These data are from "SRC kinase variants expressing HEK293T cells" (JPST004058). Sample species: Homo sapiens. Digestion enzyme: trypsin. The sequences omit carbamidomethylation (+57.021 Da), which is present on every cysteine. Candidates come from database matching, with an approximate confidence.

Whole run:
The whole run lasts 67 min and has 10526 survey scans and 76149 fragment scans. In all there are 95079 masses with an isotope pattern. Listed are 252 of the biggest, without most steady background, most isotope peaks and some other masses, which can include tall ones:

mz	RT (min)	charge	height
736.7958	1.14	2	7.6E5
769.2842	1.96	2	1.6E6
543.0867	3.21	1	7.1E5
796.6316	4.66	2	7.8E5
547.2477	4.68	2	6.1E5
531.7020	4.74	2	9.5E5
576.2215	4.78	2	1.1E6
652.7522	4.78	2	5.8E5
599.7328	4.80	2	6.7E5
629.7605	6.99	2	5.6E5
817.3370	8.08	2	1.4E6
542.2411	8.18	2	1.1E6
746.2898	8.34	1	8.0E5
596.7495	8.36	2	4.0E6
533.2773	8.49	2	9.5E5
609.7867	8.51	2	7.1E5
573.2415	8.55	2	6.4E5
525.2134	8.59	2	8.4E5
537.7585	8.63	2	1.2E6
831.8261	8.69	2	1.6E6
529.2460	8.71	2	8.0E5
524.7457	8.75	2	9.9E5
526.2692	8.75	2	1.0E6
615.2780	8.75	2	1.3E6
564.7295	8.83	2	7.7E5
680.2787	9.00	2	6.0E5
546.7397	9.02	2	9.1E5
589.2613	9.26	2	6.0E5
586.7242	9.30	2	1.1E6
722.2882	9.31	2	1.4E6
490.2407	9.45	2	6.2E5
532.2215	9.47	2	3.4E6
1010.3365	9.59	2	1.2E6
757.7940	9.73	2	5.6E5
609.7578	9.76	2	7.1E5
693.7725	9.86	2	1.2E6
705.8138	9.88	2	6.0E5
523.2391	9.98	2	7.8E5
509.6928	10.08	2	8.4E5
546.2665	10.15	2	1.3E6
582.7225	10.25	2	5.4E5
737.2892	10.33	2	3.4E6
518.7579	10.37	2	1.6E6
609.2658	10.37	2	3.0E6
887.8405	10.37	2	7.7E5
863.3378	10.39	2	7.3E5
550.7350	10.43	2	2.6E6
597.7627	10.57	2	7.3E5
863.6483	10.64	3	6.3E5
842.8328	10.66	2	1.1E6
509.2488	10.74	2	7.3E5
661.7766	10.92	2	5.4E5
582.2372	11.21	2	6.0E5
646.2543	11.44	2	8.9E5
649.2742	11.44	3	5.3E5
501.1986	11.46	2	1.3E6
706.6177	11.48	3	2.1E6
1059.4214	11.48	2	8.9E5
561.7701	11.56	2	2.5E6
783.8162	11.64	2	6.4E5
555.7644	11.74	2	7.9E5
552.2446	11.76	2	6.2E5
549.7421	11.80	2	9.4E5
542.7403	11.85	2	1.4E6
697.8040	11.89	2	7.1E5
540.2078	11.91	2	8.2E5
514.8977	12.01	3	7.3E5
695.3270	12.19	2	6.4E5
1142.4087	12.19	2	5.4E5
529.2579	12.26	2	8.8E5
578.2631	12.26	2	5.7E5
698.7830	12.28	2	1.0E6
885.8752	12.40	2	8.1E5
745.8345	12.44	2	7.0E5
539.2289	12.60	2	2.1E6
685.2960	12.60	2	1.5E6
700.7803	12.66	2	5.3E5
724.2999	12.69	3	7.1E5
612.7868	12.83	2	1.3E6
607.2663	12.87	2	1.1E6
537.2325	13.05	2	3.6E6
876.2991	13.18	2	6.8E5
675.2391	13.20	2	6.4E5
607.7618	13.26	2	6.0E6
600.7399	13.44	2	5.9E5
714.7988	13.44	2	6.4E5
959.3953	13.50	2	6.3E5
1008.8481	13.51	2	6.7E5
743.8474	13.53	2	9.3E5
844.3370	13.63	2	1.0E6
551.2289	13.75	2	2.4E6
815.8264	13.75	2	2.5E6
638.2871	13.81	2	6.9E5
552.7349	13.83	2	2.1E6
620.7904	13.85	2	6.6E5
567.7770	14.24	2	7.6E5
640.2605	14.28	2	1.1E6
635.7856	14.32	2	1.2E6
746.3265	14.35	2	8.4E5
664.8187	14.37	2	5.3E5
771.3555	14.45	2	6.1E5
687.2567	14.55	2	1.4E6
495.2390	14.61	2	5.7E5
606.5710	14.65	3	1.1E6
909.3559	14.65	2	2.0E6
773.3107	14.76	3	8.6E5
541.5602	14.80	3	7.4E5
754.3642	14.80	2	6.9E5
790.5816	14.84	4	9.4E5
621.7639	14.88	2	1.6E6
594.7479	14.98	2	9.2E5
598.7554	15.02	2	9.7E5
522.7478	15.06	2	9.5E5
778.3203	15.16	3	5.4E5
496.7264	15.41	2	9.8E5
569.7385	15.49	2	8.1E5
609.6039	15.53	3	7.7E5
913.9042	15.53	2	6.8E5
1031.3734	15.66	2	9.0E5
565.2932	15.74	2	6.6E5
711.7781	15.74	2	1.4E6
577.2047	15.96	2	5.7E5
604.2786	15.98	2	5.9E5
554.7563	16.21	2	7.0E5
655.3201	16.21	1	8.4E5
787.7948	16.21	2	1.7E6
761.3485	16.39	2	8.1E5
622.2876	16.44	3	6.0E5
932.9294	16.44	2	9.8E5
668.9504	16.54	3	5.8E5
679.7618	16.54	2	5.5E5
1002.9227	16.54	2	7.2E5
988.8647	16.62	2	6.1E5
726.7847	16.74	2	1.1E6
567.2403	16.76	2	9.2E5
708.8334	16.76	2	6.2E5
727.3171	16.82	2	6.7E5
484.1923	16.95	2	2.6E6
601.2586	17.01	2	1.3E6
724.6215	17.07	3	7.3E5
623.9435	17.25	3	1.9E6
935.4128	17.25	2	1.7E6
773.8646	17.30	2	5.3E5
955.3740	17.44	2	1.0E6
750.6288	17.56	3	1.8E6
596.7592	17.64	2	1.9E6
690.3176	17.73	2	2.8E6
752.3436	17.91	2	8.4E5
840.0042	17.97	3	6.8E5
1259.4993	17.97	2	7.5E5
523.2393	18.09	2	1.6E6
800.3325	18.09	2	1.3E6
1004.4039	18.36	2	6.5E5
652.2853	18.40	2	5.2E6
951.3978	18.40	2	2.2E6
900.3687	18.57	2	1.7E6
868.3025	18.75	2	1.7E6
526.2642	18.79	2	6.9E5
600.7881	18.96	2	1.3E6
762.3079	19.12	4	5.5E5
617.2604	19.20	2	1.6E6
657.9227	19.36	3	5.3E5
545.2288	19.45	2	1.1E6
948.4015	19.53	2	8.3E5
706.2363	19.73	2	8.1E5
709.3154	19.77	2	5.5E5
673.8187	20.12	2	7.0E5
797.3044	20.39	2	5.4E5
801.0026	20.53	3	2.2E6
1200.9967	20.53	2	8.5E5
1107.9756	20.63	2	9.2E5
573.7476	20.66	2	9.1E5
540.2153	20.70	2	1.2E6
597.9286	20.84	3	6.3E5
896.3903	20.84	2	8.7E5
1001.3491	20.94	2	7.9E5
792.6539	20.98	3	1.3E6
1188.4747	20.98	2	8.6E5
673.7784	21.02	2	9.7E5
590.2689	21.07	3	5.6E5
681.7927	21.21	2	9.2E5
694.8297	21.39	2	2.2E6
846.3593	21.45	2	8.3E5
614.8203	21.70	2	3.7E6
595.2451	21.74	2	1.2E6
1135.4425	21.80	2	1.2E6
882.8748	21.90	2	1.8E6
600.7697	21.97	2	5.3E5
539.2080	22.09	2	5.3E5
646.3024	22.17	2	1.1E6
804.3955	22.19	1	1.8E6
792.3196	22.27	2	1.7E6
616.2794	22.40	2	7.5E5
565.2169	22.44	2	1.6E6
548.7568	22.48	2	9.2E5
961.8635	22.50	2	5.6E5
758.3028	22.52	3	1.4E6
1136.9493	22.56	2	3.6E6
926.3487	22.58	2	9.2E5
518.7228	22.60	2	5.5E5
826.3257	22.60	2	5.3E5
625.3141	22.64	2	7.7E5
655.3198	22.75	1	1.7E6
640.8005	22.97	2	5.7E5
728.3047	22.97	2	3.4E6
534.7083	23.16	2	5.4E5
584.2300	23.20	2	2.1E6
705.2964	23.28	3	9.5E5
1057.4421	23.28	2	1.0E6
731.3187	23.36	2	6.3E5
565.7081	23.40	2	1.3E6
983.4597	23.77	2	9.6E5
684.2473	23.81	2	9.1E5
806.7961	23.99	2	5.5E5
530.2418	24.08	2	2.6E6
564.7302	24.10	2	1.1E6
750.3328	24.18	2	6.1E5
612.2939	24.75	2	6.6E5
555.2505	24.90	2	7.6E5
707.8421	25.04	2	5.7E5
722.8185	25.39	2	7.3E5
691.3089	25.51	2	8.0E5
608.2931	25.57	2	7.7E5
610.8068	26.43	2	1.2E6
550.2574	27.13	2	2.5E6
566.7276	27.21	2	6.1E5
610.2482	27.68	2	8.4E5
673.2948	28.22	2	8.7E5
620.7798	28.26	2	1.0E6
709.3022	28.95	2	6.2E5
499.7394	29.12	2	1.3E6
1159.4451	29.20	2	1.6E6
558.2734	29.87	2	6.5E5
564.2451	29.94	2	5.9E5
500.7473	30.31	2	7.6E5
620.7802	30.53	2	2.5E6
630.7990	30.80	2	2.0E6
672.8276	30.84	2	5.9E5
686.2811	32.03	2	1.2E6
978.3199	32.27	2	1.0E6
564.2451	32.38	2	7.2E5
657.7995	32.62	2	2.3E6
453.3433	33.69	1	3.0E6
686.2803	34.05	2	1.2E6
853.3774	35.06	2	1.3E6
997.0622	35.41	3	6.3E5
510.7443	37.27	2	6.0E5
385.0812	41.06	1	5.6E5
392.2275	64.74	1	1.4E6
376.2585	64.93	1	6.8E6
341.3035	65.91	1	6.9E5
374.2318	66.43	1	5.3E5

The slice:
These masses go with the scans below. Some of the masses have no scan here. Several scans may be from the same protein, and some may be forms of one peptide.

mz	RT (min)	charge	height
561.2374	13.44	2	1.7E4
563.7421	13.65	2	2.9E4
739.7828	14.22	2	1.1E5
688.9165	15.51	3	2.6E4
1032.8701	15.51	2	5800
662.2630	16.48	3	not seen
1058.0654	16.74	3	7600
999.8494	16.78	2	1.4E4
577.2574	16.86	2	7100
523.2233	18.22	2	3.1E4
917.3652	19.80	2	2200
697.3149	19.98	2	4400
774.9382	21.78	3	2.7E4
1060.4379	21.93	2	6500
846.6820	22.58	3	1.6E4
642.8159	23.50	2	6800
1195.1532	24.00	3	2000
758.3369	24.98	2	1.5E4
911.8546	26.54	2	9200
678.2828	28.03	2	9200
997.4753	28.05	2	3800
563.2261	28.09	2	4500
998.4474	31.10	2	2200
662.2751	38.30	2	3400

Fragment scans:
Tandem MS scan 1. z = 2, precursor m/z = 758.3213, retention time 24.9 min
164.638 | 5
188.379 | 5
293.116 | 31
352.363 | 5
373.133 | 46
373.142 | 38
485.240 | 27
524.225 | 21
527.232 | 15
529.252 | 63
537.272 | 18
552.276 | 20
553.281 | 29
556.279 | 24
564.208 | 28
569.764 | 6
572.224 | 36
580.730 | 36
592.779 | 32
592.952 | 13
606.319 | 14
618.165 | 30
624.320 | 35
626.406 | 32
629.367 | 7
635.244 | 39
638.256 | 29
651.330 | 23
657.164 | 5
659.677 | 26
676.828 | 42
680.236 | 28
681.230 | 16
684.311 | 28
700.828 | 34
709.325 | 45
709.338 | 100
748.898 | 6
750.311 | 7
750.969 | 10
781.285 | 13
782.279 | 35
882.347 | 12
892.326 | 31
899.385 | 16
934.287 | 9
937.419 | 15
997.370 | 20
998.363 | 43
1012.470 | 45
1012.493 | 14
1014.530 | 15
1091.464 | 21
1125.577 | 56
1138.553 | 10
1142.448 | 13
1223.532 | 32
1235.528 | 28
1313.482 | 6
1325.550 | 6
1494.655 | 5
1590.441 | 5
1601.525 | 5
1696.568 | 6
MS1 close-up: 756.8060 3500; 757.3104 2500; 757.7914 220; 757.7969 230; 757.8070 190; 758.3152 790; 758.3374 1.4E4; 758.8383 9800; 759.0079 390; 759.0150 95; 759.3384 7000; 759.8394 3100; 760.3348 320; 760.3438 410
Call: YELISETGGS[+79.9663]HDK
Confidence: 95%
Other possibilities: none close
Source protein: Interleukin enhancer-binding factor 3 (ILF3, Q12906) (or a close relative)
Fragment matches:
b2	293.116
b5	606.319
y6	680.236
prec-H3PO4^2	709.338
y7	781.285
y8-H2O	892.326
y9-H3PO4	899.385
y9	997.370
y10-H3PO4	1012.470
y11	1223.532

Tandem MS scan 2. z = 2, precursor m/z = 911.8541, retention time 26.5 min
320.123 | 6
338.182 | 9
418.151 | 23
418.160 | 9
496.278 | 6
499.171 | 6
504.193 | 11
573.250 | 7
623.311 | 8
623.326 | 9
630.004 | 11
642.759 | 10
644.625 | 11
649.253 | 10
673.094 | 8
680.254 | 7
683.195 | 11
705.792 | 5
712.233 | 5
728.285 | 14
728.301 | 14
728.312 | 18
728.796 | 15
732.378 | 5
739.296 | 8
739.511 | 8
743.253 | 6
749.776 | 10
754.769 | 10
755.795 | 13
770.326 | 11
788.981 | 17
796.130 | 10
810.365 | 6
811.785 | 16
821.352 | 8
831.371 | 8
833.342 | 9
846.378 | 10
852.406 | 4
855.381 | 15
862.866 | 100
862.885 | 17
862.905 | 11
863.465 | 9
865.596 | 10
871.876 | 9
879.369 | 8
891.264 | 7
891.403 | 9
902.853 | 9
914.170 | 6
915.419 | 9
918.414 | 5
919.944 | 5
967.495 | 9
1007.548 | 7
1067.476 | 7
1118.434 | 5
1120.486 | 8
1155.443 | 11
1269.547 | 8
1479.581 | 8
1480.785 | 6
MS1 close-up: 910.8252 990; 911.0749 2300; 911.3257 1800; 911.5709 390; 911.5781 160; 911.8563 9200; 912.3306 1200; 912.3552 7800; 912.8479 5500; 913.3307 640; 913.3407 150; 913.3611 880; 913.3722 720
Call: IHSDCAANQQVT[+79.9663]Y[+79.9663]R
Confidence: 55%
Other possibilities: other 45%
Source protein: Desmoglein-1 (DSG1, Q02413), if the peptide is right
Fragment matches:
b3	338.182
y2	418.151
y5-H3PO4	728.312
y11^2	743.253
prec-H3PO4^2	862.866
prec-H2O^2	902.853

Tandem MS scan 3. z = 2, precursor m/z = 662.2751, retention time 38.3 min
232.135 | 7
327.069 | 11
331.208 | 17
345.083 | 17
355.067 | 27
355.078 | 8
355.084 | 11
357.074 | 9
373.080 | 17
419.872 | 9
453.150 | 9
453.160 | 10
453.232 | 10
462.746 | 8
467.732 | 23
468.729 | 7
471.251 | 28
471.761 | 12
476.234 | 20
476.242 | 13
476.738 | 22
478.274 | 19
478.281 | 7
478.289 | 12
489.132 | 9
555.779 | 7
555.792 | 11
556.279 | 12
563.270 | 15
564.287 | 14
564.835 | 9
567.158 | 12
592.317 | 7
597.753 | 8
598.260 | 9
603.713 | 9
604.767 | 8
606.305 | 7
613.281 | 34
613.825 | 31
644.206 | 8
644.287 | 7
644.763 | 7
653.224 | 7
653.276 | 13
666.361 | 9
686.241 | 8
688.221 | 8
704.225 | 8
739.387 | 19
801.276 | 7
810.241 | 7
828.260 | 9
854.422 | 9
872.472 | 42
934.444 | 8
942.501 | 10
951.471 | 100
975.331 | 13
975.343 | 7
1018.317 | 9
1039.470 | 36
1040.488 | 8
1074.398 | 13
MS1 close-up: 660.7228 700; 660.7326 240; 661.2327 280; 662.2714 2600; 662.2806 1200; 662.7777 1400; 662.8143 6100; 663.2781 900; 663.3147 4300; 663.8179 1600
Call: EY[+79.9663]PDFNFVGR
Confidence: 99%
Other possibilities: none close
Source protein: KH domain-containing RNA-binding protein QKI (QKI, Q96PU8)
Fragment matches:
y3	331.208
a2	345.083
b2-H2O	355.067
b2	373.080
y8-NH3^2	467.732
y8^2	476.234
y8^2 isotope	476.738
y4	478.274
b4-H2O	567.158
y5	592.317
y9^2	597.753
y9^2 isotope	598.260
prec-H3PO4^2	613.281
prec-H2O^2	653.276
y6	739.387
b6-H2O	828.260
y7	854.422
y8-NH3	934.444
y8	951.471
b7-H2O	975.331
b8-H2O	1074.398

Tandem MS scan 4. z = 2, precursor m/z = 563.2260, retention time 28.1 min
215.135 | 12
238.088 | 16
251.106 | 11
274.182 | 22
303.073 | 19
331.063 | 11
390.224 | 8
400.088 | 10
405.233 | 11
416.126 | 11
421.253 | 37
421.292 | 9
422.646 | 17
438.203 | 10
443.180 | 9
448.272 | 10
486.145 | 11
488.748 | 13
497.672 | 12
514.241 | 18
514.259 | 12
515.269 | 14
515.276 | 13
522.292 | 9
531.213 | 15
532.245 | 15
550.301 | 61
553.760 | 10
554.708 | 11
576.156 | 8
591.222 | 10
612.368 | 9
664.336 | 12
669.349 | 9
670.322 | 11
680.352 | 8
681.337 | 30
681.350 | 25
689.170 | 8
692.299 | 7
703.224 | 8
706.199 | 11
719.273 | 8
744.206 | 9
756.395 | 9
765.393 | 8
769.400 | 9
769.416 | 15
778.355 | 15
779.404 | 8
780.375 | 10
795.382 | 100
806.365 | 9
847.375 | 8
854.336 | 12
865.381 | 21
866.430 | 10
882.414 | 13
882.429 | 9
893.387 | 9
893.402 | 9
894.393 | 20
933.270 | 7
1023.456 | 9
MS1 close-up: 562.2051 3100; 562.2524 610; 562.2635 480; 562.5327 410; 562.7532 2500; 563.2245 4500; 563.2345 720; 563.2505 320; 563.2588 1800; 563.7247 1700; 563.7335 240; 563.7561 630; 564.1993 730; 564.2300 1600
Call: Y[+79.9663]SNMEFVR
Confidence: 99%
Other possibilities: none close
Source protein: Uncharacterized protein KIAA0930 (KIAA0930, Q6ICG6)
Fragment matches:
y2	274.182
a2	303.073
b2	331.063
y3	421.253
prec-H3PO4^2	514.241
y4	550.301
prec-NH3^2	554.708
b4	576.156
y5	681.337
y6-NH3	778.355
y6	795.382
y7-NH3	865.381
y7	882.414

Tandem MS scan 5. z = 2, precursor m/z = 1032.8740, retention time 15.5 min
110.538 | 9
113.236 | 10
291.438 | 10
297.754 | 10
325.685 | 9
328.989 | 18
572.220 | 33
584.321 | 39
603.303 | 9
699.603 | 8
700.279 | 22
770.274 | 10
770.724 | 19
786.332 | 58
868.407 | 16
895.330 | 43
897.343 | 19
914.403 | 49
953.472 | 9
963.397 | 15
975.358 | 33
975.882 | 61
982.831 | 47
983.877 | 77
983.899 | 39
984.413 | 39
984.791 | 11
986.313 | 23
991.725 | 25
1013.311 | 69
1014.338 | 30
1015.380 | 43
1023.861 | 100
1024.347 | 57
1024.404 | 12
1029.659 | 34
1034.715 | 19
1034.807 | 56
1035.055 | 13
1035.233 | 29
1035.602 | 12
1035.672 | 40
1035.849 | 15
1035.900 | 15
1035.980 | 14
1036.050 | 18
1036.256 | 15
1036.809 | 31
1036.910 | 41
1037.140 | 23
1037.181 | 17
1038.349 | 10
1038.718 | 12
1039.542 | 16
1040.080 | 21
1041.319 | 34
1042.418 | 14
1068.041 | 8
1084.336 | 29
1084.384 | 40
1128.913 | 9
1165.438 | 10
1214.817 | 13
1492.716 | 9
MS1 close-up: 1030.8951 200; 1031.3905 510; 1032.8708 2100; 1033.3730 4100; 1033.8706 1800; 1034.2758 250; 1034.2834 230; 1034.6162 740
Call: DCHEEVY[+79.9663]AGSHQY[+79.9663]PGR
Confidence: 90%
Other possibilities: none close
Source protein: Golgi resident protein GCP60 (ACBD3, Q9H3P7)
Fragment matches:
y4	572.220
y5	700.279
b6	770.274
y14^2	895.330
y8-H2O	963.397
y15^2	975.358
prec-H3PO4^2	983.877
b7	1013.311
prec-H2O^2	1023.861
prec-NH3^2	1024.347
b8	1084.336

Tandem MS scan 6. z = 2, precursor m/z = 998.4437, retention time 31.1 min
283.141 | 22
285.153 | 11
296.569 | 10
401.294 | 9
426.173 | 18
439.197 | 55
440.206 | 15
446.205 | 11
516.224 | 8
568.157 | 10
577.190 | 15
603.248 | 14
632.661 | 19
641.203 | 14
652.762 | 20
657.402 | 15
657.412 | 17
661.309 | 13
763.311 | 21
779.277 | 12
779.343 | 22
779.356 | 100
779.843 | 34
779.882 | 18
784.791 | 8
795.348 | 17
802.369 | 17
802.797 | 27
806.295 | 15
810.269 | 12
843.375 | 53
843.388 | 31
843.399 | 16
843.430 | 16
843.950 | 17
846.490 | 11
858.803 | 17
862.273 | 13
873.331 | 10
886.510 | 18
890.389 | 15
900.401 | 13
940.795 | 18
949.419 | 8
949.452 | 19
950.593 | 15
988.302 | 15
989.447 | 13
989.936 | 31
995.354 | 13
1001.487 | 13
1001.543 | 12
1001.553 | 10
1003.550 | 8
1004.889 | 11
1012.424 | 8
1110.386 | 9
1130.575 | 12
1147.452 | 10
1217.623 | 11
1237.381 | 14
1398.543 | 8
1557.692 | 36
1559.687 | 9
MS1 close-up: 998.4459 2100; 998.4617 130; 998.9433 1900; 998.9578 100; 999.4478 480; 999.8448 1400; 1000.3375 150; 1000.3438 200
Call: FYQPY[+79.9663]SEDTQQQIIR
Confidence: 99%
Other possibilities: none close
Source protein: AP-3 complex subunit sigma-1 (AP3S1, Q92572)
Fragment matches:
a2	283.141
y3	401.294
b3	439.197
y5	657.402
b5	779.277
y12^2	779.356
y13^2	843.375
y7	886.510
prec-H3PO4^2	949.452
prec-H2O^2	989.447
prec-NH3^2	989.936
b7	995.354
y8	1001.543
b8	1110.386
y9	1130.575
y10	1217.623
y12	1557.692

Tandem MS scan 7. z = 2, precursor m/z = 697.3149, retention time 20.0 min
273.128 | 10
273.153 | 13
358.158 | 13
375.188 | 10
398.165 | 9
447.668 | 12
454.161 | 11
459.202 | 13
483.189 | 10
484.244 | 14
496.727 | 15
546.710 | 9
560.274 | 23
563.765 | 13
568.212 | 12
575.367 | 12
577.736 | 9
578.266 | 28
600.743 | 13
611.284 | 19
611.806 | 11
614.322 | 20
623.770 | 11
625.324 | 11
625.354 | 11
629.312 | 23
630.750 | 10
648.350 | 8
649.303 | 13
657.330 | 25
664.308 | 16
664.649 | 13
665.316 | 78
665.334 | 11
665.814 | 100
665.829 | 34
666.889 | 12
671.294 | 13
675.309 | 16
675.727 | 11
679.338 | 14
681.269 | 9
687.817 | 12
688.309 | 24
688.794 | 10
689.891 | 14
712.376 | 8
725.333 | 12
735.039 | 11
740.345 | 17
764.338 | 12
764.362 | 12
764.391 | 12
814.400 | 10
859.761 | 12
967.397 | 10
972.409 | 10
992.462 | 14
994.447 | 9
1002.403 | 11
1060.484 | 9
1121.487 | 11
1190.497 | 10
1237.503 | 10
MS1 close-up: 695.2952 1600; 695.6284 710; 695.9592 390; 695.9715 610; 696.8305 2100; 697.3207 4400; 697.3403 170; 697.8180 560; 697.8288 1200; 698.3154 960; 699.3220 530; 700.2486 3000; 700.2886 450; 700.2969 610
Call: RNIY[+79.9663]LM[+15.9949]DTSGK
Confidence: 90%
Other possibilities: none close
Source protein: Replication protein A 70 kDa DNA-binding subunit (RPA1, P27694)
Fragment matches:
y3-H2O	273.153
y4-NH3	375.188
prec-CH4SO^2	665.316
prec-CH4SO^2 isotope	665.814
prec-H2O^2	688.309
prec-NH3^2	688.794
b5	740.345
b7	1002.403
b9	1190.497
y10	1237.503

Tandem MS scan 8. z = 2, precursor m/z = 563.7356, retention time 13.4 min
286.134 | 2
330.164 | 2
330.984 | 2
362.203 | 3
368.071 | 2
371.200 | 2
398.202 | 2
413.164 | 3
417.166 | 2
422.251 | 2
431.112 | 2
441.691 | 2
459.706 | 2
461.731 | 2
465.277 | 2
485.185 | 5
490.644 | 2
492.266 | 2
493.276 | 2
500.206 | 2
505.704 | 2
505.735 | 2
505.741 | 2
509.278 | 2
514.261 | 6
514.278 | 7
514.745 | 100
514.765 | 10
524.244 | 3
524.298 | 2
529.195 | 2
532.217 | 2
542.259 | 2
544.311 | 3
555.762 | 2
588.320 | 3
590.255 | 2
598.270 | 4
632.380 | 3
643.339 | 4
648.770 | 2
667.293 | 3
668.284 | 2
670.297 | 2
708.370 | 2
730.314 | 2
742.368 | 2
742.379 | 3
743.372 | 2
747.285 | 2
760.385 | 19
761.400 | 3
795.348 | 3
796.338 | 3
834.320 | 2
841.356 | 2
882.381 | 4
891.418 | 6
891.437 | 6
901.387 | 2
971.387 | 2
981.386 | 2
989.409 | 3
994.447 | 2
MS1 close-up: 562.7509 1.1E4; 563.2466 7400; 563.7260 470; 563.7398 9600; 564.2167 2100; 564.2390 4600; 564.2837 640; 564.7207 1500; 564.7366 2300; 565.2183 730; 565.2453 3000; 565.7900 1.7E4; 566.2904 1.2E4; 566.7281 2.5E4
Call: HMESLS[+79.9663]QSK
Confidence: 75%
Other possibilities: HMESLSQS[+79.9663]K 25%
Localization is not certain.
Source protein: Enhancer of mRNA-decapping protein 3 (EDC3, Q96F86)
Fragment matches (best match):
y3	362.203
b8-H3PO4^2	441.691
b4	485.185
prec-H3PO4^2	514.745
y5-H3PO4	544.311
b5	598.270
b6-H3PO4	667.293
y7-H3PO4	760.385
b7-H3PO4	795.348
b8-H3PO4	882.381
y8-H3PO4	891.437
y8	989.409

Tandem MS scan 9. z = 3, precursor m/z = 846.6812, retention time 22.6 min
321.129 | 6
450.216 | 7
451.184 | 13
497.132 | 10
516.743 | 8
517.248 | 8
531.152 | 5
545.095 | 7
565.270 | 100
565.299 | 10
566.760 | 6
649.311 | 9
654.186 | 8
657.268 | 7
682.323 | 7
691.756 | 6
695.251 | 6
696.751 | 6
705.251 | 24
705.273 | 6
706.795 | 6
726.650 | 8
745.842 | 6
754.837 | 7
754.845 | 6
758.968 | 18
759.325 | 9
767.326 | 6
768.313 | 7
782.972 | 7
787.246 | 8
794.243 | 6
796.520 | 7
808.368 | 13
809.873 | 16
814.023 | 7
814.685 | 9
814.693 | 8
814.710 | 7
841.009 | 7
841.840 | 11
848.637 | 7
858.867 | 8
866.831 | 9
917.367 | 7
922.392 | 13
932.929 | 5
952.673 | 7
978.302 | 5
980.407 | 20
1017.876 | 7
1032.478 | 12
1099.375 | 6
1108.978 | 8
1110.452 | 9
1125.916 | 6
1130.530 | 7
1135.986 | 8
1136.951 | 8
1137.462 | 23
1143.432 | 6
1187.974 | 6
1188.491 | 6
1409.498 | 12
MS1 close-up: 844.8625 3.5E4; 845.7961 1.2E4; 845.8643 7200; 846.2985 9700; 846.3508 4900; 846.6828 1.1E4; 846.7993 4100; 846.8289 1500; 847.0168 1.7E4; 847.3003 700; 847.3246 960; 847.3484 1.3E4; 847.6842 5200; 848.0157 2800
Call: YTGEEDGAGGHS[+79.9663]PAPPQTEECLR
Confidence: 90%
Other possibilities: none close
Source protein: ATP-dependent DNA helicase Q5 (RECQL5, O94762)
Fragment matches:
b4	451.184
y8^2	516.743
y8^2 isotope	517.248
y9^2	565.270
y11^2	649.311
b6	695.251
b14^2	705.251
prec-H3PO4^3	814.023
prec-NH3^3	841.009
y17^2	922.392
y8	1032.478
b21^2	1125.916
y21^2	1137.462
b12-H3PO4	1143.432
y22^2	1187.974
b14	1409.498

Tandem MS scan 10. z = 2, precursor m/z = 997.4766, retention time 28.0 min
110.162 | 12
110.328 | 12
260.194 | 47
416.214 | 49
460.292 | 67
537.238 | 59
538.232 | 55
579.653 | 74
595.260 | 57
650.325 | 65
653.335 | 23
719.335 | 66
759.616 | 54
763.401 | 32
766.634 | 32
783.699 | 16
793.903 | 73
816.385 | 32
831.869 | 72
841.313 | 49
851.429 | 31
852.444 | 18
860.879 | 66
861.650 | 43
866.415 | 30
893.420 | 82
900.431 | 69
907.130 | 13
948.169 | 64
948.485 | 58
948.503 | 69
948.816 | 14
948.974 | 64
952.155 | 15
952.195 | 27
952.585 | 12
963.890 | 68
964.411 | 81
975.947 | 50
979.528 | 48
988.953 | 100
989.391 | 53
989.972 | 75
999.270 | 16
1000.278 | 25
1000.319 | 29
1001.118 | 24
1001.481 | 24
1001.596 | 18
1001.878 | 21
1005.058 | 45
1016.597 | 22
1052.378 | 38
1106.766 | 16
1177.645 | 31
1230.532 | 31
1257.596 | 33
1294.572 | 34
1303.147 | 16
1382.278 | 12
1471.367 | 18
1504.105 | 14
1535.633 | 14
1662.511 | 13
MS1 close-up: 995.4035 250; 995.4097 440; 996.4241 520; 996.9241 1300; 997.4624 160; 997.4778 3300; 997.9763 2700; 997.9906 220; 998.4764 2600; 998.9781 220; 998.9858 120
Call: [-17.0265]-QPAQELS[+79.9663]PTPGGTAHQALK
Confidence: 85%
Other possibilities: other 15%
Source protein: Centrosomal protein of 131 kDa (CEP131, Q9UPN4)
Fragment matches:
y2	260.194
b5	537.238
b6	650.325
b7-H3PO4	719.335
b8-H3PO4	816.385
y17^2	893.420
prec-H3PO4^2	948.485
y10	979.528
prec-NH3^2	988.953
y12	1177.645
b15	1535.633

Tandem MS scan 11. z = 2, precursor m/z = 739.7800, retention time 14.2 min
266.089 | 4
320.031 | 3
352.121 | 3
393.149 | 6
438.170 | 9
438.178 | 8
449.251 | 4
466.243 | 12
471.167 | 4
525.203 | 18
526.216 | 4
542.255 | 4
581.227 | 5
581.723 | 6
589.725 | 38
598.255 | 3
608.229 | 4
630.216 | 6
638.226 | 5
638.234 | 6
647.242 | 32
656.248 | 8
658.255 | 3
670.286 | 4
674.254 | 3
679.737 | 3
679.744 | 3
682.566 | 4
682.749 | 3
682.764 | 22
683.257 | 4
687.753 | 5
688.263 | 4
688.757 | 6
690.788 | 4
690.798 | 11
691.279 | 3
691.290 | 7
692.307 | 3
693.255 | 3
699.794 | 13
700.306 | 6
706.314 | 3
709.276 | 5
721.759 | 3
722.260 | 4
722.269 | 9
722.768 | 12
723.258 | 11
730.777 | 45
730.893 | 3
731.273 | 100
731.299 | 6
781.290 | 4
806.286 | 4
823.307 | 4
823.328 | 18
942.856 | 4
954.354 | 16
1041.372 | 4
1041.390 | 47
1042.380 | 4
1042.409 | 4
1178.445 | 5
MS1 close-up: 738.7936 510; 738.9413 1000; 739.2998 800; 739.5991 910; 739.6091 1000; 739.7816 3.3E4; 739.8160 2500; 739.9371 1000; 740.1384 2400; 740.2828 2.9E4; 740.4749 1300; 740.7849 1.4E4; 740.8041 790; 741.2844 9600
Call: NADHSMNY[+79.9663]QYR
Confidence: 98%
Other possibilities: none close
Source protein: Interleukin enhancer-binding factor 3 (ILF3, Q12906)
Fragment matches:
b4	438.170
y3	466.243
internal DHSM	471.167
b5	525.203
y8^2	589.725
b6-H2O	638.234
y9^2	647.242
b6	656.248
y10-NH3^2	674.254
y10^2	682.764
prec-H3PO4^2	690.788
y4	709.276
prec-H2O^2	730.777
prec-NH3^2	731.273
y5-NH3	806.286
y5	823.307
y6	954.354
y7	1041.390
y8	1178.445

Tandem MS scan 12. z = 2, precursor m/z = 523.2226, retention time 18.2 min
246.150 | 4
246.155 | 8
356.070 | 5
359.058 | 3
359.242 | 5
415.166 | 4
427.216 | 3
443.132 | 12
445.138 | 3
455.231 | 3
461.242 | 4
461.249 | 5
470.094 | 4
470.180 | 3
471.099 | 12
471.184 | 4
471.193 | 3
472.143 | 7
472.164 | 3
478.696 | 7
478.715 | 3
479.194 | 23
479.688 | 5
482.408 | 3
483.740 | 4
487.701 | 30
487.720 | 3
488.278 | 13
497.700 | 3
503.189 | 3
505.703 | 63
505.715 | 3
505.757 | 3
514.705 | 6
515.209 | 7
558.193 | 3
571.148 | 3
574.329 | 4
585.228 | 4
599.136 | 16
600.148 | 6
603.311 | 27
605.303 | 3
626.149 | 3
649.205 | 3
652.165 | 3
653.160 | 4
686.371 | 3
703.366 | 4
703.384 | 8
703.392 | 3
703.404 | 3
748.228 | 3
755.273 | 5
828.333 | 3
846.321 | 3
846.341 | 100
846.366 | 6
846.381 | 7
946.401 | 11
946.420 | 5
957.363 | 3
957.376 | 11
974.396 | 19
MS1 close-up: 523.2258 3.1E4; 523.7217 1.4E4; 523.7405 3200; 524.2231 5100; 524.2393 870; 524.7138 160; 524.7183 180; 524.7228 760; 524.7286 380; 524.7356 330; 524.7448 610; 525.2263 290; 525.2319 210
Call: AQY[+79.9663]DELAR
Confidence: 99%
Other possibilities: none close
Source protein: Keratin, type I cytoskeletal 18 (KRT18, P05783) (or a close relative)
Fragment matches:
y2	246.155
y3	359.242
y6-NH3^2	415.166
b3	443.132
y7-H2O^2	478.696
y7-NH3^2	479.194
y7^2	487.701
y4	488.278
prec-NH3^2	514.705
prec-NH3^2 isotope	515.209
y5	603.311
y6-H2O	828.333
y6	846.341
y7-NH3	957.376
y7	974.396

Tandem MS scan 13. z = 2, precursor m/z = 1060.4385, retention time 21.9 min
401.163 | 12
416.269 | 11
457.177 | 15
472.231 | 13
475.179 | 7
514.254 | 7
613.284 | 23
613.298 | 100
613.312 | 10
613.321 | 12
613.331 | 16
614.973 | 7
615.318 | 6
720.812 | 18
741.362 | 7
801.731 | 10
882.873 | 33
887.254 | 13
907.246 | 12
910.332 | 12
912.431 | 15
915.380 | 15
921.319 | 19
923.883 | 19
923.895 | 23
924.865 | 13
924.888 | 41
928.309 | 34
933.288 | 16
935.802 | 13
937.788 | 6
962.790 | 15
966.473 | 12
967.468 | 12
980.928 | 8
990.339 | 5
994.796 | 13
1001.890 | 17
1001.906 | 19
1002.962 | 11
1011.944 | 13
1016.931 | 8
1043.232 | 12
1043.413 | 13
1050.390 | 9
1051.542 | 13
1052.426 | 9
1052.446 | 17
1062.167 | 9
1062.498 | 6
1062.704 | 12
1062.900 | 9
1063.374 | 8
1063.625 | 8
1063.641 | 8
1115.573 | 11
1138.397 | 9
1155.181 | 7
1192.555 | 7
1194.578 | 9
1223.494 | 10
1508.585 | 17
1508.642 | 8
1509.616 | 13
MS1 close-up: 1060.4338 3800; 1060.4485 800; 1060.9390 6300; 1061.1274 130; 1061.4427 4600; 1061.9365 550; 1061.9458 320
Call: CLPTSDSS[+79.9663]PEPQQPPEDR
Confidence: 55%
Other possibilities: CLPTSDS[+79.9663]SPEPQQPPEDR 25%; CLPTS[+79.9663]DSSPEPQQPPEDR 10%
Localization is not certain.
Source protein: Centrosomal protein of 131 kDa (CEP131, Q9UPN4)
Fragment matches (best match):
b4	472.231
y5	613.298
y6	741.362
y16-NH3^2	915.380
y16^2	923.883
b8	928.309
y8	966.473
y8 isotope	967.468
y10	1192.555

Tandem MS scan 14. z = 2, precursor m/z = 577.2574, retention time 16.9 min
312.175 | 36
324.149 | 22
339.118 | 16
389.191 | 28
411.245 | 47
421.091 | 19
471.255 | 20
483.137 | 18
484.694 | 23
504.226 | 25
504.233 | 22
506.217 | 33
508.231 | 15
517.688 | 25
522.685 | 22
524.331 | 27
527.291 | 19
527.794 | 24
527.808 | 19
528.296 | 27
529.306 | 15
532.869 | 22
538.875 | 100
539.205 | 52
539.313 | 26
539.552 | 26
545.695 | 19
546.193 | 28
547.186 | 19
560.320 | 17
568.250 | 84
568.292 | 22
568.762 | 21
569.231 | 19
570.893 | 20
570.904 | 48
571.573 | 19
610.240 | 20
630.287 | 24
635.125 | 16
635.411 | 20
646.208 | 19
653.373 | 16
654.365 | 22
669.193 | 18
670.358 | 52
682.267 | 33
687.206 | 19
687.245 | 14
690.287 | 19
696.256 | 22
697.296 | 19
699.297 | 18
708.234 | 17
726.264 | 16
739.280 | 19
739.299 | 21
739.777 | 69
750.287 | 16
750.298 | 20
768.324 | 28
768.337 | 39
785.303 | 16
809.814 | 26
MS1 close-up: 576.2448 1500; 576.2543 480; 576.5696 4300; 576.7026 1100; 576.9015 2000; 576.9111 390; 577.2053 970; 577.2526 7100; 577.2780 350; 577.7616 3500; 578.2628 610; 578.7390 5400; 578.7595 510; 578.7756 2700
Call: EQY[+79.9663]ELVHR
Confidence: 98%
Other possibilities: none close
Source protein: Tyrosine-protein phosphatase non-receptor type 12 (PTPN12, Q05209)
Fragment matches:
y2	312.175
y3	411.245
b3-H2O	483.137
y7-NH3^2	504.226
y4	524.331
prec-H2O^2	568.250
y5	653.373

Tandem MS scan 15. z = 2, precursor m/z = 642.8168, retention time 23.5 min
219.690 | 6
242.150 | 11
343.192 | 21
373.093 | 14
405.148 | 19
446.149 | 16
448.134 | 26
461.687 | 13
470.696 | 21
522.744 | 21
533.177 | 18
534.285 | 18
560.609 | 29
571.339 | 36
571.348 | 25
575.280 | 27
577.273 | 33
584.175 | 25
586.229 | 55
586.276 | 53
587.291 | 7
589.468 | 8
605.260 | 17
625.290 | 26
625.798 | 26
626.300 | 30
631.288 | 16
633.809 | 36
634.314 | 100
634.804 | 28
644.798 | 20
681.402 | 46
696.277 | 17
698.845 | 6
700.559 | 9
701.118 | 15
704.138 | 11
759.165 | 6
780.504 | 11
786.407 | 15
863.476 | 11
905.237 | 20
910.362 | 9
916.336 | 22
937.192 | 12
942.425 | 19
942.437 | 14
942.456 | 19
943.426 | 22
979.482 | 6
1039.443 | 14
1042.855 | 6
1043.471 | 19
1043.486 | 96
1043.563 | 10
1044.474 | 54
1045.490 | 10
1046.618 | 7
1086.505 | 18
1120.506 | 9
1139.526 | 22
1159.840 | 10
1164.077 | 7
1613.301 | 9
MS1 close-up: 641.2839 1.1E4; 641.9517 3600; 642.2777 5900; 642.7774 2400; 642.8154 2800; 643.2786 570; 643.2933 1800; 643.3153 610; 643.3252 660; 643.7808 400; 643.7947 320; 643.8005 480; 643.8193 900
Call: LQTY[+79.9663]QPEVVK
Confidence: 99%
Other possibilities: none close
Source protein: Nuclear receptor corepressor 1 (NCOR1, O75376)
Fragment matches:
b2	242.150
y5	571.348
y9-H2O^2	577.273
b4	586.229
y9^2	586.276
prec-H2O^2	633.809
prec-NH3^2	634.314
y6-H2O	681.402
b5-H2O	696.277
y7	942.437
b8	1039.443
y8	1043.486
b9-H2O	1120.506

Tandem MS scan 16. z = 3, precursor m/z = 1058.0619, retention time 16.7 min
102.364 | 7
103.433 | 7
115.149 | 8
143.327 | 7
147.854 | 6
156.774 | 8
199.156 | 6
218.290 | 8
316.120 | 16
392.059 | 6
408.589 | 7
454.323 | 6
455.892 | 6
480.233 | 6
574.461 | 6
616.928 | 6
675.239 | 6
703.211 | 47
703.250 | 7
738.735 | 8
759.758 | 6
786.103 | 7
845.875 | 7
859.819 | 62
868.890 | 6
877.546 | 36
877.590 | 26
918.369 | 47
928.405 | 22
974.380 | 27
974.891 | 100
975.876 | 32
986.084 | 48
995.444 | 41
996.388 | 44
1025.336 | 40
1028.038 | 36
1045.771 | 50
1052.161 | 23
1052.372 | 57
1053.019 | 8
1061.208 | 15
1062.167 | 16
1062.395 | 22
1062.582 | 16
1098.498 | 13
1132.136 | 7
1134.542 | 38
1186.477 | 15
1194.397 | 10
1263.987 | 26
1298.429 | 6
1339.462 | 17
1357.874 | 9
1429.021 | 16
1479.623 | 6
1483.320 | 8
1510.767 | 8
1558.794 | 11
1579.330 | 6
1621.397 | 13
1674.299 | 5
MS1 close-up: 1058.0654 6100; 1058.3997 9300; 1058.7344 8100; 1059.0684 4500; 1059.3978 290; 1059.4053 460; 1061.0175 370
Call: SGGNSY[+79.9663]GSGGASYNPGSHGGY[+79.9663]GGGSGGGSSYQGK
Confidence: 30%
Other possibilities: SGGNSY[+79.9663]GSGGASYNPGSHGGYGGGSGGGSSY[+79.9663]QGK 20%; other 50%
Localization is not certain.
Source protein: Interleukin enhancer-binding factor 3 (ILF3, Q12906), if the peptide is right
Fragment matches (best match):
b4	316.120
b7	703.211
y19-H2O^2	859.819
y21^2	974.380
prec-NH3^3	1052.372
y13	1098.498
y28^2	1263.987
b14	1339.462
y30^2	1429.021

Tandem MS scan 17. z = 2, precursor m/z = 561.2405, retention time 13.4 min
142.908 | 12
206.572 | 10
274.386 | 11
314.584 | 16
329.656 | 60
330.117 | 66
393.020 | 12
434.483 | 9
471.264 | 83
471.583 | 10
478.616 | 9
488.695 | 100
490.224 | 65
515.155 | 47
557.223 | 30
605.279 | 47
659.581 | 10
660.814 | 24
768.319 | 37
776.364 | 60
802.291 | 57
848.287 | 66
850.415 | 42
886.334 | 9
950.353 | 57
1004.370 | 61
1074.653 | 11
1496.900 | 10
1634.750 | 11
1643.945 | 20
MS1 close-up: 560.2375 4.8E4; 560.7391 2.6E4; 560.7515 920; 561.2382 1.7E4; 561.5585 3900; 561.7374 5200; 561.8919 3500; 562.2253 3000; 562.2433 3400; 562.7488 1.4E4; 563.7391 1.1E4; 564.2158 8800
Call: unassigned

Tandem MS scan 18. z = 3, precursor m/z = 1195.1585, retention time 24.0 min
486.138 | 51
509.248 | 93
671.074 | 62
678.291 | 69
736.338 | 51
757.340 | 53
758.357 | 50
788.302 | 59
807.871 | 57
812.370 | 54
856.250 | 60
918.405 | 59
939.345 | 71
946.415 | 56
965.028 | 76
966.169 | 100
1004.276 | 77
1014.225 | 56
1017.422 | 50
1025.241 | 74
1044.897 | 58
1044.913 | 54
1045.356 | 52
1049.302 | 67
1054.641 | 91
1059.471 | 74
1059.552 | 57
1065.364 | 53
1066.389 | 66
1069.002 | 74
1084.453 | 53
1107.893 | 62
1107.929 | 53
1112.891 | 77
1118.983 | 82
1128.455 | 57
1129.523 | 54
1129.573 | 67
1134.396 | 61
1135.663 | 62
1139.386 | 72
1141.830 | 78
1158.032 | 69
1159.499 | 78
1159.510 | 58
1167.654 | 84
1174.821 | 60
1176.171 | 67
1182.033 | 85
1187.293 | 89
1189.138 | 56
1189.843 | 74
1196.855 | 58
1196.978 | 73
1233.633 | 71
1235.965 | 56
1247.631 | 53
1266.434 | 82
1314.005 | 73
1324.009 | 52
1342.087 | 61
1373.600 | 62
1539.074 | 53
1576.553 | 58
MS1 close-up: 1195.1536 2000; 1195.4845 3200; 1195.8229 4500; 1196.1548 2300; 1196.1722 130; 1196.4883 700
Call: QGGY[+79.9663]SQSNYNSPGSGQNYSGPPSSYQSSQGGYGR
Confidence: 30%
Other possibilities: QGGYSQSNY[+79.9663]NSPGSGQNYSGPPSSYQSSQGGYGR 25%; other 45%
Localization is not certain.
Source protein: Interleukin enhancer-binding factor 3 (ILF3, Q12906), if the peptide is right
Fragment matches (best match):
b4	486.138
y5	509.248
y13-H2O^2	678.291
y16^2	807.871
y18^2	946.415
b9	1065.364
y23^2	1159.510
prec-H2O^3	1189.138
b11	1266.434
y13	1373.600

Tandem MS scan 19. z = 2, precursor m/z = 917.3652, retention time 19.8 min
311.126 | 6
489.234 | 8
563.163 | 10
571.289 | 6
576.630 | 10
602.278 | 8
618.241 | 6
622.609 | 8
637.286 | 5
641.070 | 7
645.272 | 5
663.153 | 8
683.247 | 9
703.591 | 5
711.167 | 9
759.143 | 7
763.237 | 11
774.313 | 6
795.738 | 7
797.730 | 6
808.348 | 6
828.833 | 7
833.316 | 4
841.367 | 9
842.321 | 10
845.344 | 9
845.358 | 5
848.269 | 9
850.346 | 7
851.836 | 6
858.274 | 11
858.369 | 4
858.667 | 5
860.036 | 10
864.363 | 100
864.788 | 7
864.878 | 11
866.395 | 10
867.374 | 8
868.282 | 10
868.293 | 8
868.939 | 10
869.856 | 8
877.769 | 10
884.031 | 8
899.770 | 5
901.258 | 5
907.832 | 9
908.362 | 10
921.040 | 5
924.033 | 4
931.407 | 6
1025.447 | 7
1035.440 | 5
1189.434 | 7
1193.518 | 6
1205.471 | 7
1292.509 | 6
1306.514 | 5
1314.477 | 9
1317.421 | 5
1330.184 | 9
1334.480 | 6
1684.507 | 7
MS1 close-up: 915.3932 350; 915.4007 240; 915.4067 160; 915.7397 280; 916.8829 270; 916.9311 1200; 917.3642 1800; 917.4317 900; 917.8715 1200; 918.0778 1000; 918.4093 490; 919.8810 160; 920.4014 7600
Call: NEEKEEDDAENY[+79.9663]RL
Confidence: 60%
Other possibilities: other 40%
Source protein: Dimethyladenosine transferase 1, mitochondrial (TFB1M, Q8WVM0), if the peptide is right
Fragment matches:
y4	645.272
y5	774.313
y6	845.358
y13-NH3^2	851.836
prec-H2O^2	908.362
b10	1189.434

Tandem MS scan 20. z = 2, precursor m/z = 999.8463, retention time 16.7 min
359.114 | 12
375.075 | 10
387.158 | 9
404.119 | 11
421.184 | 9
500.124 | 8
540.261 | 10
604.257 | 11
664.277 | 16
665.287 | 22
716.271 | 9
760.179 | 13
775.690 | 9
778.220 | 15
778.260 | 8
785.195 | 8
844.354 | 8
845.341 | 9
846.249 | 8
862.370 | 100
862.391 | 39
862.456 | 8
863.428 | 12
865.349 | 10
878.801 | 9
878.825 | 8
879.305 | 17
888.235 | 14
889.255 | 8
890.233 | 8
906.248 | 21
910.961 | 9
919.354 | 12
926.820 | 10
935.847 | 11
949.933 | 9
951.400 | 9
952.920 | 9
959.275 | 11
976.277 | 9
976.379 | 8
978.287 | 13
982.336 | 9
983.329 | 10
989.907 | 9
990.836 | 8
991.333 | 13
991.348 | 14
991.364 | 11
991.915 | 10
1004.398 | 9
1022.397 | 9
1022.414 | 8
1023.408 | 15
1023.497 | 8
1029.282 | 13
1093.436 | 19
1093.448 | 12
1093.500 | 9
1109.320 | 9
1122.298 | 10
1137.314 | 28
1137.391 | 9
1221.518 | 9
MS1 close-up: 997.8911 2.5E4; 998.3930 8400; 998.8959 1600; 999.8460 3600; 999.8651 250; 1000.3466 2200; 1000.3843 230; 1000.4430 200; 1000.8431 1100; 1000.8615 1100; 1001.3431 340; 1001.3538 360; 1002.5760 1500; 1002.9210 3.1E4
Call: ENCMY[+79.9663]QACPTQDCNK
Confidence: 99%
Other possibilities: none close
Source protein: Replication protein A 70 kDa DNA-binding subunit (RPA1, P27694)
Fragment matches:
b3	404.119
y3	421.184
b5-H2O	760.179
y7-H2O	844.354
y7-NH3	845.341
y7	862.370
b6-H2O	888.235
b6	906.248
b7-H2O	959.275
prec-H2O^2	990.836
prec-NH3^2	991.333
y8	1022.397
y9	1093.436
a8	1109.320
b8	1137.314

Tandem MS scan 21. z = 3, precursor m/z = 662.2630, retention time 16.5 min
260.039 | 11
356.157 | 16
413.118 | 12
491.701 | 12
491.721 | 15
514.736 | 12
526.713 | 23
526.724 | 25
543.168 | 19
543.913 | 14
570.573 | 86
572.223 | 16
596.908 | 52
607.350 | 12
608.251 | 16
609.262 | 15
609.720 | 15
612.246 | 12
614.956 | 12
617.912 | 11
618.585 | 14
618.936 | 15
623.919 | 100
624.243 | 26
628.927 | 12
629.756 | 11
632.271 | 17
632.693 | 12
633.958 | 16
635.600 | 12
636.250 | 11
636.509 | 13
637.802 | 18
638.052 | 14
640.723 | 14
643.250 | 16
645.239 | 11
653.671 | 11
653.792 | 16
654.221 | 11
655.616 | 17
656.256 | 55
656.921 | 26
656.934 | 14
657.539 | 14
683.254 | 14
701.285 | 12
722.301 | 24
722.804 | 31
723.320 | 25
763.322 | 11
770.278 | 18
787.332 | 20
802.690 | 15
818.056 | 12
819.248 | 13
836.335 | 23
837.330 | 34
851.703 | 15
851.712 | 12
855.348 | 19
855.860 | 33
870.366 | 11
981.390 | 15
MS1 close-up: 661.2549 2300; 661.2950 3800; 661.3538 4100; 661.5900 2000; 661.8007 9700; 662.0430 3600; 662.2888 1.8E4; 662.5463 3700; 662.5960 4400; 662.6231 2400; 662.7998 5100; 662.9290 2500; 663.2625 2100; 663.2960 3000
Compared with scan 5, the neutral mass is about 79.97 Da lighter. The peaks in common include that scan's b6 and y4. Moved by the same mass, divided by the ion's charge: scan 5's y14^2 to 855.348.
Call: DCHEEVYAGSHQY[+79.9663]PGR
Confidence: 99%
Other possibilities: none close
Source protein: Golgi resident protein GCP60 (ACBD3, Q9H3P7)
Fragment matches:
b3	413.118
y9^2	526.724
y14^3	570.573
y4	572.223
y10^2	608.251
y15^3	623.919
b11^2	643.250
prec-H2O^3	656.256
y5-NH3	683.254
y12^2	722.301
y12^2 isotope	722.804
b6	770.278
y6	837.330
y14^2	855.348
y8	981.390

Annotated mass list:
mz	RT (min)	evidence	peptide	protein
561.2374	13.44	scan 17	unknown	-
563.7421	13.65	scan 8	HMESLS[+79.9663]QSK (site uncertain)	EDC3
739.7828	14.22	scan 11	NADHSMNY[+79.9663]QYR	ILF3
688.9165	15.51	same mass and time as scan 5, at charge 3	DCHEEVY[+79.9663]AGSHQY[+79.9663]PGR	ACBD3
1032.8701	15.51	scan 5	DCHEEVY[+79.9663]AGSHQY[+79.9663]PGR	ACBD3
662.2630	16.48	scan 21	DCHEEVYAGSHQY[+79.9663]PGR	ACBD3
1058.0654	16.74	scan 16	SGGNSY[+79.9663]GSGGASYNPGSHGGY[+79.9663]GGGSGGGSSYQGK (only a guess)	ILF3, if the peptide is right
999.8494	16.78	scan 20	ENCMY[+79.9663]QACPTQDCNK	RPA1
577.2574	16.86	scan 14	EQY[+79.9663]ELVHR	PTPN12
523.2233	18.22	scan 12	AQY[+79.9663]DELAR	KRT18 (or a close relative)
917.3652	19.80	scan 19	NEEKEEDDAENY[+79.9663]RL (uncertain)	TFB1M, if the peptide is right
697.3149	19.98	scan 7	RNIY[+79.9663]LM[+15.9949]DTSGK	RPA1
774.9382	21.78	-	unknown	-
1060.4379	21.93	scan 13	CLPTSDSS[+79.9663]PEPQQPPEDR (site uncertain)	CEP131
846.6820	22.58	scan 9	YTGEEDGAGGHS[+79.9663]PAPPQTEECLR	RECQL5
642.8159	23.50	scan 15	LQTY[+79.9663]QPEVVK	NCOR1
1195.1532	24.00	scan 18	QGGY[+79.9663]SQSNYNSPGSGQNYSGPPSSYQSSQGGYGR (only a guess)	ILF3, if the peptide is right
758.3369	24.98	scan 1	YELISETGGS[+79.9663]HDK	ILF3 (or a close relative)
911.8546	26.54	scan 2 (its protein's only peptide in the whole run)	IHSDCAANQQVT[+79.9663]Y[+79.9663]R (uncertain)	DSG1, if the peptide is right (rests on one peptide)
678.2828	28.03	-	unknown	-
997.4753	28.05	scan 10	[-17.0265]-QPAQELS[+79.9663]PTPGGTAHQALK	CEP131
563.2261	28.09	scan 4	Y[+79.9663]SNMEFVR	KIAA0930
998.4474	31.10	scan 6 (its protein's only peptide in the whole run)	FYQPY[+79.9663]SEDTQQQIIR	AP3S1 (rests on one peptide)
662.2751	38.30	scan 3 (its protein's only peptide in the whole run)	EY[+79.9663]PDFNFVGR	QKI (rests on one peptide)

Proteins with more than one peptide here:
- Scans 1 and 11: 2 peptides of Interleukin enhancer-binding factor 3 (ILF3, Q12906). These scans cover residues 541-553 and 884-894 of its 894 residues. 1 of the peptides could also come from a close relative. Scans 16 and 18 may belong here too.
- Scans 7 and 20: 2 peptides of Replication protein A 70 kDa DNA-binding subunit (RPA1, P27694). These scans cover residues 344-354 and 474-488 of its 616 residues.
- Scans 10 and 13: 2 peptides of Centrosomal protein of 131 kDa (CEP131, Q9UPN4). These scans cover residues 375-393 and 410-427 of its 1083 residues.